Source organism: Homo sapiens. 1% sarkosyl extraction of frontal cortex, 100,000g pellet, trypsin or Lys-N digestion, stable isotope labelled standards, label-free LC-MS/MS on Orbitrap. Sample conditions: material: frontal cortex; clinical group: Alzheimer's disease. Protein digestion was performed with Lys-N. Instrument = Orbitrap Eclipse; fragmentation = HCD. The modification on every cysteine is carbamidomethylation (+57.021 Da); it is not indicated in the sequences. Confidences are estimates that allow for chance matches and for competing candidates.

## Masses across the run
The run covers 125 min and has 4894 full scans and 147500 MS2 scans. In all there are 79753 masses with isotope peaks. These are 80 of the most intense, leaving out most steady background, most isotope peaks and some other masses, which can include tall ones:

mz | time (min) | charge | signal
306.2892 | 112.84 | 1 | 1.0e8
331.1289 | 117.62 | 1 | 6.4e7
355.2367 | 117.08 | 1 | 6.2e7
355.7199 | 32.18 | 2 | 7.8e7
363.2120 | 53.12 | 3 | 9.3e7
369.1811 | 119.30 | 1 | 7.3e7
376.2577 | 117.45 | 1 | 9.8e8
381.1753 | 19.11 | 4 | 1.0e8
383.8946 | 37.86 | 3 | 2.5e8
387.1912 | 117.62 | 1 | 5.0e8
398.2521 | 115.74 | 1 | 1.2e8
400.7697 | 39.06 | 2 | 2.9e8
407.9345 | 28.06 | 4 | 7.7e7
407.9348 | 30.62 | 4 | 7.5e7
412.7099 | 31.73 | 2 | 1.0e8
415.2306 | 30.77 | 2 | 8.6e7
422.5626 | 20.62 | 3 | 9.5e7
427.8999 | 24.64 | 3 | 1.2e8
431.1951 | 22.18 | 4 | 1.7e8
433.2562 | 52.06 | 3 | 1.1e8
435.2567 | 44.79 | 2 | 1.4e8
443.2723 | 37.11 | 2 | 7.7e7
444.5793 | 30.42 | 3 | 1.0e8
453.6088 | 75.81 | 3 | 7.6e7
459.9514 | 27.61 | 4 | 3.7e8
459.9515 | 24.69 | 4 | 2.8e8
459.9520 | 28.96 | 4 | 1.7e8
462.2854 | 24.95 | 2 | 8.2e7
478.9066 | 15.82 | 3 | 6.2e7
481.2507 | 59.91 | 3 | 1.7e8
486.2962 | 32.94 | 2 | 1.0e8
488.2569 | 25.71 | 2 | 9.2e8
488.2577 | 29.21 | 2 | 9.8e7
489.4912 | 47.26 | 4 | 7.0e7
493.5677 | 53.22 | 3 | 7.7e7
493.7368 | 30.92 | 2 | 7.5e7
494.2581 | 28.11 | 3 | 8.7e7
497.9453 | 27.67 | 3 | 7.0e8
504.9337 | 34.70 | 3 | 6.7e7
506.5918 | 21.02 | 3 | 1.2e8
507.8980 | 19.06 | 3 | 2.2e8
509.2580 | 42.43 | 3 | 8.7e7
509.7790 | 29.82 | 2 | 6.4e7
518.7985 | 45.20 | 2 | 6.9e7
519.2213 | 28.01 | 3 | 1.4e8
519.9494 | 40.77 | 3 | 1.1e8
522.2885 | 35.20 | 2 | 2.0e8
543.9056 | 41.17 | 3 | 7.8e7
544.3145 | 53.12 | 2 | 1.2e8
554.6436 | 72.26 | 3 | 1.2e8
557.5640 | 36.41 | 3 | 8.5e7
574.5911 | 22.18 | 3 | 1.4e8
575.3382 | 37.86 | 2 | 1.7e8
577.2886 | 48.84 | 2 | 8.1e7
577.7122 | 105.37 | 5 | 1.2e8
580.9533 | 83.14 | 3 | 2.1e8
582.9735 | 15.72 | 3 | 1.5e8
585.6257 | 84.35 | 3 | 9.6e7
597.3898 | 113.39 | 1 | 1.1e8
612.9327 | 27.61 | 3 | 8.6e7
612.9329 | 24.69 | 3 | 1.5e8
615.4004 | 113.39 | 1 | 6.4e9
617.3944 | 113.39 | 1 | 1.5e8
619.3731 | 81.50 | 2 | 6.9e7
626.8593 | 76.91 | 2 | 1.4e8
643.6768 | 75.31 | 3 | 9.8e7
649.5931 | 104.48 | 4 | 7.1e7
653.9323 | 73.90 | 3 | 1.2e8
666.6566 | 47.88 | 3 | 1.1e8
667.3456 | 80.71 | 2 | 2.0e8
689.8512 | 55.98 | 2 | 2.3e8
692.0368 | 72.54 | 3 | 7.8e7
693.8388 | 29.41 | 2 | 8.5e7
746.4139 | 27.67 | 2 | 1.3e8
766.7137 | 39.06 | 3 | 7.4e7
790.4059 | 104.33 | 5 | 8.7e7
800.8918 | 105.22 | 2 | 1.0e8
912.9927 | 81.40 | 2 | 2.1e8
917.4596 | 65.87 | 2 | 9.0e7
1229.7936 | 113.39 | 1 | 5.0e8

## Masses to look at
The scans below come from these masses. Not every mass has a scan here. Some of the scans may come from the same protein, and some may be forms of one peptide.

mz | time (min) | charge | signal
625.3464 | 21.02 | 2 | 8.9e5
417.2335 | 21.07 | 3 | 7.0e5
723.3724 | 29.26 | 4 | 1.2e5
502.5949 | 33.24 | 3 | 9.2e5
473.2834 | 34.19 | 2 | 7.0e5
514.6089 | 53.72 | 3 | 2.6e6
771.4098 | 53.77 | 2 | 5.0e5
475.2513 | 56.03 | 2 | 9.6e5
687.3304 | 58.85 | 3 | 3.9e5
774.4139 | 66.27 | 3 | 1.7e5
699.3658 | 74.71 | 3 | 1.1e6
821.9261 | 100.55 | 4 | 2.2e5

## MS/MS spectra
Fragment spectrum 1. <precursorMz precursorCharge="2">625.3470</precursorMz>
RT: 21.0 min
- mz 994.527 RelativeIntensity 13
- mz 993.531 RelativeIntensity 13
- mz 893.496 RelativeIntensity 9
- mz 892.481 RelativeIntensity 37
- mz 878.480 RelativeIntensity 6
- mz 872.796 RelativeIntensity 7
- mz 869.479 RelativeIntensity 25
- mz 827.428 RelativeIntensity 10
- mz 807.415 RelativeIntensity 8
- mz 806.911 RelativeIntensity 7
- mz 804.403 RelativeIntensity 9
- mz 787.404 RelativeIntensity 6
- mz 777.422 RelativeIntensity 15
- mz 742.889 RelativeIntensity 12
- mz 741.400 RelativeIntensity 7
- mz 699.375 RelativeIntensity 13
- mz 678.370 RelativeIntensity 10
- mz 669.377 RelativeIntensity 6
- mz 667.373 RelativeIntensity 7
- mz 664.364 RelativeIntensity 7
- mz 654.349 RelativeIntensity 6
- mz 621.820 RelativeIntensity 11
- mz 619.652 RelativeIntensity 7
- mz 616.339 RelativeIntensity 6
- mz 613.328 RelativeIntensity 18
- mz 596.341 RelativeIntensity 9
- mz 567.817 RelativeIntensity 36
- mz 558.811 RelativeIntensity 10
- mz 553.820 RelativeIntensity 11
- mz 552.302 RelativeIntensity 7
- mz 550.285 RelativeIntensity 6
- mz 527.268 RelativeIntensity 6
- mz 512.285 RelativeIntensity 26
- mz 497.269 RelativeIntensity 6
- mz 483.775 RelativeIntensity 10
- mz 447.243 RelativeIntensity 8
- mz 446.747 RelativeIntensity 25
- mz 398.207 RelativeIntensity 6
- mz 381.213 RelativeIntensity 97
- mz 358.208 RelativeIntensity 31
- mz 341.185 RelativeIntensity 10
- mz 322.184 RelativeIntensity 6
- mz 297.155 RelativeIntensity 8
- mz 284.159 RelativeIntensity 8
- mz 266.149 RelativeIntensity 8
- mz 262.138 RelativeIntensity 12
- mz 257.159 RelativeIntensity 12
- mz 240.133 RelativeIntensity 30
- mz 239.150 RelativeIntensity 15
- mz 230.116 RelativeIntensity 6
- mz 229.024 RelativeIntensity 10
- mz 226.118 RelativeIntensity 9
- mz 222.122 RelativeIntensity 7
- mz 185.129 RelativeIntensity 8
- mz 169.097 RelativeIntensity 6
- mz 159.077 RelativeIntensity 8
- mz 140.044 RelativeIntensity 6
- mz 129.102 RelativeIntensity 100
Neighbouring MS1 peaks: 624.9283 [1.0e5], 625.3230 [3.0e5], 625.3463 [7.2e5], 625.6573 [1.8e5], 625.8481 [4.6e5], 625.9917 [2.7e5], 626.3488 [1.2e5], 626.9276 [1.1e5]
Suggested sequence: KQTPQASKPPAP
Confidence: confident, 99%
Next best: none found
Fragment ions: 381.21 (y4), 892.48 (y9), 567.82 (b11^2+), 358.21 (b3), 240.13 (b2-NH3), 869.48 (b8), 446.75 (y9^2+), 239.15 (b2-H2O), 777.42 (y8-H2O), 994.53 (y10 iso1), 993.53 (y10), 257.16 (b2), 558.81 (b11-H2O^2+), 483.78 (b9^2+), 341.19 (b3-NH3), 226.12 (int PQ), 596.34 (y6), 284.16 (y3), 159.08 (int AS), 266.15 (y3-H2O), 297.16 (int PQA), 552.30 (y11-H2O^2+), 667.37 (y7), 741.40 (b7), 497.27 (y10^2+), 169.10 (y2-H2O), 616.34 (prec-H2O^2+), 654.35 (b6)

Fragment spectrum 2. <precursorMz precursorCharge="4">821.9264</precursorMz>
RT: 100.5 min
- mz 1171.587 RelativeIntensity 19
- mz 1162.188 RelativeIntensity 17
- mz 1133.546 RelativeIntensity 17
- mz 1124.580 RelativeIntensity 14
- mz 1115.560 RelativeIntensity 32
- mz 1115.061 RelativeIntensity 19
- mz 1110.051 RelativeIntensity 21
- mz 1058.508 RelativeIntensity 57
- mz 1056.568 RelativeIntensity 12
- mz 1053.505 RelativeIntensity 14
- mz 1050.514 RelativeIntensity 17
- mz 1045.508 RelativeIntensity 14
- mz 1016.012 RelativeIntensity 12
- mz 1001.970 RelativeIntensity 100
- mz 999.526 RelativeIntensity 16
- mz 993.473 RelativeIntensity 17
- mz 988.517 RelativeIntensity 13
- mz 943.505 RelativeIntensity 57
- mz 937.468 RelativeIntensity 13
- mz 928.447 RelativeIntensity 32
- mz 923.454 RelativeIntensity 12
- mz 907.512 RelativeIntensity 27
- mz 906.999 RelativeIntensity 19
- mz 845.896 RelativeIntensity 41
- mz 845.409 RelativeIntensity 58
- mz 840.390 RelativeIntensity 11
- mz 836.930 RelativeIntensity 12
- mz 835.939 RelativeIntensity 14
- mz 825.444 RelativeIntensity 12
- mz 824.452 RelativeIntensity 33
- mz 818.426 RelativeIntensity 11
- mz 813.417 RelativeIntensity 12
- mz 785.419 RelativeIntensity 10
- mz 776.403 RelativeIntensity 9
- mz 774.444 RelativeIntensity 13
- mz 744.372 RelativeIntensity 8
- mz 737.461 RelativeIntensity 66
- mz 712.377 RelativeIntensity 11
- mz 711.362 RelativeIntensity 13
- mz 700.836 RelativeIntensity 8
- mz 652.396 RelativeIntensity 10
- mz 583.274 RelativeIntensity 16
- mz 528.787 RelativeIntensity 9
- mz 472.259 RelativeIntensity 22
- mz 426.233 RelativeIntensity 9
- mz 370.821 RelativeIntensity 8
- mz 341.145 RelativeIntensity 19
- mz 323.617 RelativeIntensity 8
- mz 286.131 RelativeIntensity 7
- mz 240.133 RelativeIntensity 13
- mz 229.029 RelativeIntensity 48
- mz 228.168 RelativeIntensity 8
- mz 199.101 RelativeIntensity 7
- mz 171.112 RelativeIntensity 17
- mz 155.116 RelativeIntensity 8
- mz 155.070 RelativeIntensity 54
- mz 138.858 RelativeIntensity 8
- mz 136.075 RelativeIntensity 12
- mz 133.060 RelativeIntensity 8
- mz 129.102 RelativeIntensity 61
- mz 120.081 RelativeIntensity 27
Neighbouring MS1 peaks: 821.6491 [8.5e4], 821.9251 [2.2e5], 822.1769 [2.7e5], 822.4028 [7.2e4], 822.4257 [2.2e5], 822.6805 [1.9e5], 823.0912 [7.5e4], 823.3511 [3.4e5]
Suggested sequence: KADLESESFRPNLSDPSELLLPDQIEKLT
Confidence: fairly confident, 90%
Next best: none found
Fragment ions: 1001.97 (b18^2+), 845.41 (b15^2+), 943.51 (y8), 1058.51 (b19^2+), 1115.56 (b20^2+ iso1), 928.45 (b17-H2O^2+), 120.08 (immonium F), 472.26 (y8^2+), 341.15 (int PDQ), 1115.06 (b20^2+), 1171.59 (b21^2+), 993.47 (b18-NH3^2+), 583.27 (int PDQIE), 937.47 (b17^2+), 711.36 (int PDQIEK), 744.37 (b13^2+)

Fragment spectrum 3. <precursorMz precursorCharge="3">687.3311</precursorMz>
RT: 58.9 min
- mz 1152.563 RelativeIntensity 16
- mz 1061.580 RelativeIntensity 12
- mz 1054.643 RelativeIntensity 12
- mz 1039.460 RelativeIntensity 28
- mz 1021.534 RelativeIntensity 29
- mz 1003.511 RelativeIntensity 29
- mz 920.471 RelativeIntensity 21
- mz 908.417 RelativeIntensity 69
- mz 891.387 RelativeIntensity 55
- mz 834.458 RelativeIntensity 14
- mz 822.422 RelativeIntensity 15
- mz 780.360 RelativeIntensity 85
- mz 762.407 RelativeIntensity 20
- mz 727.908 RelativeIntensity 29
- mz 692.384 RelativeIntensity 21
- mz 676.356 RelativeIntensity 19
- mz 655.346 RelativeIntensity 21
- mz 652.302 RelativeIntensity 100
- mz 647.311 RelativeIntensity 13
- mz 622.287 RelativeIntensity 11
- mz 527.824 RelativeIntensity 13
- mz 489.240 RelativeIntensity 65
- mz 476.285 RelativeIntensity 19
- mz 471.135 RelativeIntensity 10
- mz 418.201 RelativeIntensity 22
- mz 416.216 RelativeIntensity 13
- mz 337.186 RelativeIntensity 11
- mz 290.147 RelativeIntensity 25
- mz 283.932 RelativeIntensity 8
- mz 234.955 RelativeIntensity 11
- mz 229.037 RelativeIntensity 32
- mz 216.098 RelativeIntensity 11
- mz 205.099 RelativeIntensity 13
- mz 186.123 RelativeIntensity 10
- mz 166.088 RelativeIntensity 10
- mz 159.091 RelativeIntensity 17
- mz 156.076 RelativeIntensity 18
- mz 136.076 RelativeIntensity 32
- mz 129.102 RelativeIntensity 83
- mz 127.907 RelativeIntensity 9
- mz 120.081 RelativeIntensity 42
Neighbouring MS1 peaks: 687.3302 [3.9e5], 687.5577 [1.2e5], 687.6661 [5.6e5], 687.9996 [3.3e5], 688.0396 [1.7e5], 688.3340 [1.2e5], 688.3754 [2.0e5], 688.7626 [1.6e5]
Suggested sequence: KTFVSQASATMQQYAQRD
Confidence: confident, 99%
Next best: none found
Fragment ions: 652.30 (y5), 780.36 (y6), 908.42 (y7), 489.24 (y4), 891.39 (y7-NH3), 120.08 (immonium F), 136.08 (immonium Y), 1003.51 (b10-H2O), 1021.53 (b10), 1039.46 (y8), 290.15 (y2), 418.20 (y3), 920.47 (b9), 762.41 (b7), 476.29 (b4), 1152.56 (b11), 416.22 (b8-H2O^2+), 337.19 (b6-H2O^2+), 216.10 (int SQ)

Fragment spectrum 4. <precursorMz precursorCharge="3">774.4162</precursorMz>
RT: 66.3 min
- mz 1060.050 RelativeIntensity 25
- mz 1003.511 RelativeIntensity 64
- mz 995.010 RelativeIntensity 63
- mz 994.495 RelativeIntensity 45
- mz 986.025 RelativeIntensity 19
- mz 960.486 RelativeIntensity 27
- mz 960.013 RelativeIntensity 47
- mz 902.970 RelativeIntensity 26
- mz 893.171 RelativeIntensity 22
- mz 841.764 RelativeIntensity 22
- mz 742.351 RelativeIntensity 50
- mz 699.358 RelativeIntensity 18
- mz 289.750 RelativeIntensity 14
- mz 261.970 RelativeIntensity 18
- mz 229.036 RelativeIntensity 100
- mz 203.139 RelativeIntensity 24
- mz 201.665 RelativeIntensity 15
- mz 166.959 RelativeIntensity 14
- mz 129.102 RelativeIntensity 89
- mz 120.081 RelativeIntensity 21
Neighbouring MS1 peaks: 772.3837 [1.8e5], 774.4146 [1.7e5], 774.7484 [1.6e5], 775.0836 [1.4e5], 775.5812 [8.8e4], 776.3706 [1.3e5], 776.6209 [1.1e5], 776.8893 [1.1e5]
Suggested sequence: KPKGTIEYTVESRDSLNSIAL
Confidence: tentative, 60%
Next best: anything else - tentative, 40%
Fragment ions: 1003.51 (b18^2+), 995.01 (b18-NH3^2+), 960.01 (b17^2+), 994.50 (b18-H2O^2+), 902.97 (b16^2+), 1060.05 (b19^2+), 203.14 (y2)

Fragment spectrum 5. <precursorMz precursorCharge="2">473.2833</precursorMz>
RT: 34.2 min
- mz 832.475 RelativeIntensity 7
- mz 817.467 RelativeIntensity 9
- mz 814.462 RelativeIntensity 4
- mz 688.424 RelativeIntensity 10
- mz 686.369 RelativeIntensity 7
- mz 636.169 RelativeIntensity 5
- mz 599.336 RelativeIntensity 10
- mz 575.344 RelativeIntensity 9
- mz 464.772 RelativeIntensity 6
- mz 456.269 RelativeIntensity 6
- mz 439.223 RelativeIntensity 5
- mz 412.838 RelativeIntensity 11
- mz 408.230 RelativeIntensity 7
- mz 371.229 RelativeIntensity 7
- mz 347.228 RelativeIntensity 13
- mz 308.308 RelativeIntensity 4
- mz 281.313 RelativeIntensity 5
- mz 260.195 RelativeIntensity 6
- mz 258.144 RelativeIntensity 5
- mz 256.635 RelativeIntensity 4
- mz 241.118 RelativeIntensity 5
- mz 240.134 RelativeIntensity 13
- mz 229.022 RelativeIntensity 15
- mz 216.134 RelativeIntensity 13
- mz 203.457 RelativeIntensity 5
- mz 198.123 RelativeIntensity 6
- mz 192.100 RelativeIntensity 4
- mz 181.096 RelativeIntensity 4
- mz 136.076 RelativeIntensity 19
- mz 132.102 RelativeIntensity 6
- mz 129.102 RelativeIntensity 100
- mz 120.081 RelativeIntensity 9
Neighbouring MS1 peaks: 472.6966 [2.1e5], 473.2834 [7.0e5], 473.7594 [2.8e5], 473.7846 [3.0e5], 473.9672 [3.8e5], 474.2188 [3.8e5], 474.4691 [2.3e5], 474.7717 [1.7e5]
Suggested sequence: KEILDSKI
Confidence: confident, 99%
Next best: none found
Fragment ions: 347.23 (y3), 240.13 (b2-H2O), 599.34 (b5), 688.42 (y6), 575.34 (y5), 817.47 (y7), 686.37 (b6), 371.23 (b3), 464.77 (prec-NH3^2+), 260.20 (y2), 132.10 (y1), 258.14 (b2), 241.12 (b2-NH3), 814.46 (b7)

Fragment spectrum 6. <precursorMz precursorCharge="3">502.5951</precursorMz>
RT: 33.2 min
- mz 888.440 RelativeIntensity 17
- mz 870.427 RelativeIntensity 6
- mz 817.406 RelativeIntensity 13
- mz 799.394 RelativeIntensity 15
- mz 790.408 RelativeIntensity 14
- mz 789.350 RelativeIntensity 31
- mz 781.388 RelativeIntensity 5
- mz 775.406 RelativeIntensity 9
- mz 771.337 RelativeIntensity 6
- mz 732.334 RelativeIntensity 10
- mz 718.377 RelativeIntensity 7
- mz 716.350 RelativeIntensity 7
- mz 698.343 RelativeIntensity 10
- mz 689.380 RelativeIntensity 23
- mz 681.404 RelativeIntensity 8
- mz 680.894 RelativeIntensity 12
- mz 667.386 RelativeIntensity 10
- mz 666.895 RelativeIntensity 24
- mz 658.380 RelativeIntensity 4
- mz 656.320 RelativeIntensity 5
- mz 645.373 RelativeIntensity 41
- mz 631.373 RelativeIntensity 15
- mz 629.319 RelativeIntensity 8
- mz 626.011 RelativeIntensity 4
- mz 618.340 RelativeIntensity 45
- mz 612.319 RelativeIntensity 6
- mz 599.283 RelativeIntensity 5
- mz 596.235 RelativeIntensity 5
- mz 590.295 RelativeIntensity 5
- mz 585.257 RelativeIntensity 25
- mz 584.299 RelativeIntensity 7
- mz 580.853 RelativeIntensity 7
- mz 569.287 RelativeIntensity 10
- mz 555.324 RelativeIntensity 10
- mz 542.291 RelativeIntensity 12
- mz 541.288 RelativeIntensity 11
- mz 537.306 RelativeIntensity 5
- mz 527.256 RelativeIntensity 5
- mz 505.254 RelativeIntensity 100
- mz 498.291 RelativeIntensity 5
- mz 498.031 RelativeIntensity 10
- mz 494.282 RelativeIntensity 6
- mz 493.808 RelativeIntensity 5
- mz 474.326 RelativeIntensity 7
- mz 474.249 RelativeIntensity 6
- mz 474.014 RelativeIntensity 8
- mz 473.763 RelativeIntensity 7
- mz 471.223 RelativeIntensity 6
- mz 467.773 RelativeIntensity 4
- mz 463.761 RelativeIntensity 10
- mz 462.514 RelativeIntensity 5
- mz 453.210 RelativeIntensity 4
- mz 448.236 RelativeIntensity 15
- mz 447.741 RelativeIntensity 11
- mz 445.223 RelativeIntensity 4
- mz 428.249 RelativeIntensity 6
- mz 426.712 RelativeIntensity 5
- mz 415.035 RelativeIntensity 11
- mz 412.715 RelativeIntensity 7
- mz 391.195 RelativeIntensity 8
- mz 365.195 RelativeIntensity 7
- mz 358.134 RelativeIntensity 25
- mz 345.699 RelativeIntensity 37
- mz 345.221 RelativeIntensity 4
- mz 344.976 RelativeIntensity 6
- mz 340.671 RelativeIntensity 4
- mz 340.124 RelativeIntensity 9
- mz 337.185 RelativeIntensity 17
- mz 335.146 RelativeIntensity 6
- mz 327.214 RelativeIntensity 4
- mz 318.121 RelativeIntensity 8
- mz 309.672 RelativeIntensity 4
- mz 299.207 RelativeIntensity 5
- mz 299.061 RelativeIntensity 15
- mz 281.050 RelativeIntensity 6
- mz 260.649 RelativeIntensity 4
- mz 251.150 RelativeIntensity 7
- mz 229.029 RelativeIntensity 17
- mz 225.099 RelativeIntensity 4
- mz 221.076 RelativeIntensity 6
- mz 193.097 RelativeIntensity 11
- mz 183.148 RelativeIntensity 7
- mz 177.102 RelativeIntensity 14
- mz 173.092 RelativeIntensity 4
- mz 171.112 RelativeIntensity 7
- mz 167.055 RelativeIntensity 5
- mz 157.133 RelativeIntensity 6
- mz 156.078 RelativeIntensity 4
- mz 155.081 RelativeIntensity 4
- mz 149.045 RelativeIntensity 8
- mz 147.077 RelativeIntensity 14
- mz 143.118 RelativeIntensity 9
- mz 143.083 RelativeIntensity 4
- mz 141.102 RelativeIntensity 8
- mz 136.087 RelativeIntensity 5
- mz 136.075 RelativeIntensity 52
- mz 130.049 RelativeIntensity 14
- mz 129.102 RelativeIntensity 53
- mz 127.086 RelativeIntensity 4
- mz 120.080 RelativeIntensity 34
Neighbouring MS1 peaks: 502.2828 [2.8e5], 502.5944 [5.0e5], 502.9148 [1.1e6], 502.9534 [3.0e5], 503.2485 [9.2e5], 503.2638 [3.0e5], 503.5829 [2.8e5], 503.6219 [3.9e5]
Suggested sequence: KAVENSSTAIGIRC
Confidence: confident, 99%
Next best: none found
Fragment ions: 505.25 (y4), 618.34 (y5), 689.38 (y6), 888.44 (b9), 799.39 (b8-H2O), 448.24 (y3), 790.41 (y7), 817.41 (b8), 542.29 (b5), 698.34 (b7-H2O), 629.32 (b6), 318.12 (y2-NH3), 141.10 (b3-H2O^2+), 716.35 (b7), 870.43 (b9-H2O), 335.15 (y2), 428.25 (b4), 299.21 (b3), 309.67 (y5^2+), 327.21 (int GIR)

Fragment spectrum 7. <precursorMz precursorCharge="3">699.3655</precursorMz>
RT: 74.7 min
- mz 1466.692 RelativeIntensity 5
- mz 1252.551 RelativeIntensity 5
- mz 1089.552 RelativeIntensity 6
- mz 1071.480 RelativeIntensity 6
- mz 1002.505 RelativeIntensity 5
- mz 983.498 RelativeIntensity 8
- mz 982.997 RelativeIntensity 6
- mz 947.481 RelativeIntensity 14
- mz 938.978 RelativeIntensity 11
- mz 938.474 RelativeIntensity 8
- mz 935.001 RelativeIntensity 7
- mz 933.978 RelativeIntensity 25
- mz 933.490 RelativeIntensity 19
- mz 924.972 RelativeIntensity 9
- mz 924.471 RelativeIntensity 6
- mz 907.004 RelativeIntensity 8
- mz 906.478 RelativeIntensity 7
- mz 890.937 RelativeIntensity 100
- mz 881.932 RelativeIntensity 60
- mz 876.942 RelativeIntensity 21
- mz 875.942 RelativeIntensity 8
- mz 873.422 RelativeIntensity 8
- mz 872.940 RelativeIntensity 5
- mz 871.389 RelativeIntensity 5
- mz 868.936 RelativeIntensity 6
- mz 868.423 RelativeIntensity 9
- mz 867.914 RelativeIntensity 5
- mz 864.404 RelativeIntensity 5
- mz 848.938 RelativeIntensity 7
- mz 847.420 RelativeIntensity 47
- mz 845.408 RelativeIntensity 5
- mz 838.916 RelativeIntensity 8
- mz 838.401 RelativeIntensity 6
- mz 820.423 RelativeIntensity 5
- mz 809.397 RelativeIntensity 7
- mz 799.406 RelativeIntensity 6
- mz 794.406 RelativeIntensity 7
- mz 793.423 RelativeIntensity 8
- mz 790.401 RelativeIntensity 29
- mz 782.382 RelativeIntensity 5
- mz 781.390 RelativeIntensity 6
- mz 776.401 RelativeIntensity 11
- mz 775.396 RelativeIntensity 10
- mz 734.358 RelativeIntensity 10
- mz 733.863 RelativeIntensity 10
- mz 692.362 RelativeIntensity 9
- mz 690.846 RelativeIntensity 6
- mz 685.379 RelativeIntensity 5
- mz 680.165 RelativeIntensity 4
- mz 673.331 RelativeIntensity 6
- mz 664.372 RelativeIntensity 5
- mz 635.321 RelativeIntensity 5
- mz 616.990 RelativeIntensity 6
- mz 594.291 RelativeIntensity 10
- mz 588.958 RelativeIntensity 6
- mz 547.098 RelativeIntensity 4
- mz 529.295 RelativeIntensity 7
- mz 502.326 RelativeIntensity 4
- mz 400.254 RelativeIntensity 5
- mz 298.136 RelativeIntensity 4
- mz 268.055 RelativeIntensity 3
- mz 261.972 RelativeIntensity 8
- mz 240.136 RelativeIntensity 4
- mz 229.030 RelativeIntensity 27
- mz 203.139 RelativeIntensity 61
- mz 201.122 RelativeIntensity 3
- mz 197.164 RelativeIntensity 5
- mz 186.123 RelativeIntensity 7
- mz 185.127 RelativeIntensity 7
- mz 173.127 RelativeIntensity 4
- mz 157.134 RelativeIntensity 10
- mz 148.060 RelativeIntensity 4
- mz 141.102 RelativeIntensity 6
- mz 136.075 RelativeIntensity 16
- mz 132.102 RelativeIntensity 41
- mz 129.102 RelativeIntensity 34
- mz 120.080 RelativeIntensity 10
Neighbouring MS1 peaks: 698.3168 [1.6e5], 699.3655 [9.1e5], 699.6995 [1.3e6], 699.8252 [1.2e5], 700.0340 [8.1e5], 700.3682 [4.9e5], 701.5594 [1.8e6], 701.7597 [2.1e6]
Suggested sequence: KGTIEYTVESRDSLNSIAL
Confidence: confident, 99%
Next best: none found
Fragment ions: 890.94 (b16^2+), 203.14 (y2), 881.93 (b16-H2O^2+), 847.42 (b15^2+), 132.10 (y1), 790.40 (b14^2+), 136.08 (immonium Y), 947.48 (b17^2+), 938.98 (b17-H2O^2+ iso1), 734.36 (b13^2+ iso1), 594.29 (y11-NH3^2+), 733.86 (b13^2+), 775.40 (b7-H2O), 692.36 (b6), 838.92 (b15-NH3^2+), 983.50 (b18^2+ iso1), 938.47 (b17-H2O^2+), 529.30 (b5), 185.13 (y2-H2O), 186.12 (b2), 781.39 (b14-H2O^2+), 983.00 (b18^2+), 400.25 (b4), 173.13 (int TV-CO), 201.12 (int TV)

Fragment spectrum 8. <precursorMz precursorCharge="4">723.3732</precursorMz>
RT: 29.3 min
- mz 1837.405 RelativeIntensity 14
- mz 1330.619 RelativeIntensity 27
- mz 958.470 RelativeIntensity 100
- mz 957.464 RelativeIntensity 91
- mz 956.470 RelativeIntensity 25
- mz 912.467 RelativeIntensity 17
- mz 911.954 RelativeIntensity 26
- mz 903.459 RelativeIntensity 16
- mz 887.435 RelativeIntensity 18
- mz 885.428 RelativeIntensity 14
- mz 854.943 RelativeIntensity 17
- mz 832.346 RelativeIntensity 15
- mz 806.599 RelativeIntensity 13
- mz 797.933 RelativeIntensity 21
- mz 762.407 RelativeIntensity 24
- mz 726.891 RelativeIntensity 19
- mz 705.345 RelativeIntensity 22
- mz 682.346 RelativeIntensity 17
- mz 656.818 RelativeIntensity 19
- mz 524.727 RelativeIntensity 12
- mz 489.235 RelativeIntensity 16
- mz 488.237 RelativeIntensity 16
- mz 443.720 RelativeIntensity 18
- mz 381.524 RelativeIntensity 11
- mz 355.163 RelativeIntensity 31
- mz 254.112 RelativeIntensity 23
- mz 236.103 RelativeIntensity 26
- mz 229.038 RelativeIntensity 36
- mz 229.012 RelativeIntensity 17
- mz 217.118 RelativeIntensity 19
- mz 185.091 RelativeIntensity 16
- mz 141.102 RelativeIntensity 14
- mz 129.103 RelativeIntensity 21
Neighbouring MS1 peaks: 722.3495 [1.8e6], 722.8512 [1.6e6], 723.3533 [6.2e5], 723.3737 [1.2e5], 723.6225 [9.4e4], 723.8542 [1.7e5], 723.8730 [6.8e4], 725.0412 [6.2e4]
Suggested sequence: KTPIIEEEQNNAANTQKHPSRRSEL
Confidence: tentative, 60%
Next best: anything else - tentative, 40%
Fragment ions: 911.95 (y16^2+), 762.41 (y13^2+), 797.93 (y14^2+), 726.89 (y12^2+), 854.94 (y15^2+), 903.46 (y16-NH3^2+)

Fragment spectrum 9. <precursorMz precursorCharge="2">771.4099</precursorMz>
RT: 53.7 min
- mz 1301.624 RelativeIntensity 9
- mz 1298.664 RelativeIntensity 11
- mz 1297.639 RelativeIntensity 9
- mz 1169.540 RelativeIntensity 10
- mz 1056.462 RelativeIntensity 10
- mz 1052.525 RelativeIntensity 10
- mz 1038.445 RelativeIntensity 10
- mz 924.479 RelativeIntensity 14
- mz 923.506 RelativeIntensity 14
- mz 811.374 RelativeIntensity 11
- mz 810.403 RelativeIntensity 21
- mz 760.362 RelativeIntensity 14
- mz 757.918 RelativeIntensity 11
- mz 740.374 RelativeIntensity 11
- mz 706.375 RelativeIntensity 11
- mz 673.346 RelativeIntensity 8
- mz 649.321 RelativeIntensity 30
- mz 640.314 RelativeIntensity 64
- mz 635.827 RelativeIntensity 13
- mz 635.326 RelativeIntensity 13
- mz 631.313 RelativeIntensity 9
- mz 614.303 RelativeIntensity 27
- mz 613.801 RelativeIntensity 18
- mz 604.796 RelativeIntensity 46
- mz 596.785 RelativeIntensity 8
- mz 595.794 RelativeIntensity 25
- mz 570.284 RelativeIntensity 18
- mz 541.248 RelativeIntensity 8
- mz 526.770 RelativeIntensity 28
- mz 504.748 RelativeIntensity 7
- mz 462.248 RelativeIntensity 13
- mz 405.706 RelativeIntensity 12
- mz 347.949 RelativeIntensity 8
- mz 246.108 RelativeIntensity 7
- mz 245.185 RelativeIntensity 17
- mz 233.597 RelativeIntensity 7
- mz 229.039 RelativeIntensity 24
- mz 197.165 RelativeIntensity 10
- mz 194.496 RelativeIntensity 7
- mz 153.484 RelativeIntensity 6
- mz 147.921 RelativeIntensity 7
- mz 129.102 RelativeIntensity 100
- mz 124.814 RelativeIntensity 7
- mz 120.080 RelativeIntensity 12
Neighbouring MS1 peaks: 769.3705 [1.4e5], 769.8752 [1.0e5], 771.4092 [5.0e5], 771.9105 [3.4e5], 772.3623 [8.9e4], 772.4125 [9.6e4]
Suggested sequence: KITSADGHIESSALL
Confidence: confident, 99%
Next best: none found
Fragment ions: 640.31 (b13-H2O^2+), 604.80 (b12-H2O^2+), 649.32 (b13^2+), 526.77 (b10^2+), 614.30 (b12^2+ iso1), 810.40 (b8), 613.80 (b12^2+), 570.28 (b11^2+), 245.19 (y2), 462.25 (b9^2+), 405.71 (b8^2+), 1052.53 (b10), 1297.64 (b13), 673.35 (b7), 246.11 (int SSA)

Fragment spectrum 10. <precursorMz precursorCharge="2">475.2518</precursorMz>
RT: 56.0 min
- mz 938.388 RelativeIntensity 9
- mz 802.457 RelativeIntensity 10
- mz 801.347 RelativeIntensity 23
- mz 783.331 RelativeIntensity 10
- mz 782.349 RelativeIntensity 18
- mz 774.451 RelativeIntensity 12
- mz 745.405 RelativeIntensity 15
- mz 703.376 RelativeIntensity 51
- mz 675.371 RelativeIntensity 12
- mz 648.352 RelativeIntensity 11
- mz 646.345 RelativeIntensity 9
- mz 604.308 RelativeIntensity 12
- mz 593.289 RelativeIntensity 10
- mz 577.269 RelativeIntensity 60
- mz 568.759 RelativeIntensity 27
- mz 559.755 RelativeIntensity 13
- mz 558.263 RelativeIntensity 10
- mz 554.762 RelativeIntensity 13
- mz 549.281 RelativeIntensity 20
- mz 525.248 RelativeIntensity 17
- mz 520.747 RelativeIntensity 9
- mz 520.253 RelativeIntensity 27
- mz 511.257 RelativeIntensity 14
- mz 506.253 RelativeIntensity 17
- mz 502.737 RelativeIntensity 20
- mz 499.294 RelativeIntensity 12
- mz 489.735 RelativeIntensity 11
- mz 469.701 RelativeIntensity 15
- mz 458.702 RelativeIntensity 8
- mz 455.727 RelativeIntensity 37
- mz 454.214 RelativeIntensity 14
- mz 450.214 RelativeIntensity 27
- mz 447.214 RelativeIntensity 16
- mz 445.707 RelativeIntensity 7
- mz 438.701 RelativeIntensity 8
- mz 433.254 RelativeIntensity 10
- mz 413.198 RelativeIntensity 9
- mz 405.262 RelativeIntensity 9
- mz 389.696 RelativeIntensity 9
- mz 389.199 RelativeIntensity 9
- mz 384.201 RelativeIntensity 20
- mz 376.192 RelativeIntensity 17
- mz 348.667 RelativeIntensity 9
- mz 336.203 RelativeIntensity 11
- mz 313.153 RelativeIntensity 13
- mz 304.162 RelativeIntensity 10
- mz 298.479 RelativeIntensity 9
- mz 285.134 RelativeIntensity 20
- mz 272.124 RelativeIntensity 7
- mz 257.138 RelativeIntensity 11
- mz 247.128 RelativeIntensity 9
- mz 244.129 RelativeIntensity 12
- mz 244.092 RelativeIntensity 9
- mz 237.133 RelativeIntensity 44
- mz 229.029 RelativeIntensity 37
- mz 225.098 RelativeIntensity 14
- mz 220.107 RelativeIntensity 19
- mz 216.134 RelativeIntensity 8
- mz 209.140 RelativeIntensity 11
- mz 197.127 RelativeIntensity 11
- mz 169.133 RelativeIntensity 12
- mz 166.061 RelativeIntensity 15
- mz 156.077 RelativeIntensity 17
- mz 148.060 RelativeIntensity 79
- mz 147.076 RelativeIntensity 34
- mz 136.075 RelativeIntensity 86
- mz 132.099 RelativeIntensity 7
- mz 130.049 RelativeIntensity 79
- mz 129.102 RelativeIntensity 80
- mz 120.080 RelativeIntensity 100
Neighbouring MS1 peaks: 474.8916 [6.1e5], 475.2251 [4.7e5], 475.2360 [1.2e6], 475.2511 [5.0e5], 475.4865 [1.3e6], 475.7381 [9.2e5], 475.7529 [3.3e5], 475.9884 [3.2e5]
Suggested sequence: KDGVVFGVE
Confidence: confident, 99%
Next best: none found
Fragment ions: 120.08 (immonium F), 148.06 (y1), 130.05 (y1-H2O), 703.38 (b7), 499.29 (b5), 244.13 (b2), 774.45 (a8), 802.46 (b8), 247.13 (y2), 646.35 (b6), 216.13 (a2), 272.12 (int DGV)

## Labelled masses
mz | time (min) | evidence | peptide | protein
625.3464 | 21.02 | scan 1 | KQTPQASKPPAP | OXR1
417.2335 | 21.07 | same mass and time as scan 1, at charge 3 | KQTPQASKPPAP | OXR1
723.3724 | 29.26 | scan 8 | KTPIIEEEQNNAANTQKHPSRRSEL (uncertain) | OXR1, if the peptide is right
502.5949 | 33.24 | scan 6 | KAVENSSTAIGIRC | PSMA3
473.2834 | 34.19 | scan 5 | KEILDSKI | OXR1
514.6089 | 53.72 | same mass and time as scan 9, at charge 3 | KITSADGHIESSALL | OXR1
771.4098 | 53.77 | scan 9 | KITSADGHIESSALL | OXR1
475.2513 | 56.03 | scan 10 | KDGVVFGVE | PSMA3
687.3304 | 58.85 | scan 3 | KTFVSQASATMQQYAQRD | OXR1
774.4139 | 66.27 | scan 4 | KPKGTIEYTVESRDSLNSIAL (uncertain) | OXR1, if the peptide is right
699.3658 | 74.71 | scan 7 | KGTIEYTVESRDSLNSIAL | OXR1
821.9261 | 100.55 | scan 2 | KADLESESFRPNLSDPSELLLPDQIEKLT | OXR1

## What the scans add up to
- Scans 1, 2, 3, 5, 7 and 9: 6 peptides of Oxidation resistance protein 1 (OXR1, Q8N573). These scans cover residues 32-43, 96-114, 275-282, 533-547, 569-586 and 696-724 of its 874 residues. Scans 4 and 8 may belong here too.
- Scans 6 and 10: 2 peptides of Proteasome subunit alpha type-3 (PSMA3, P25788). These scans cover residues 29-51 of its 255 residues.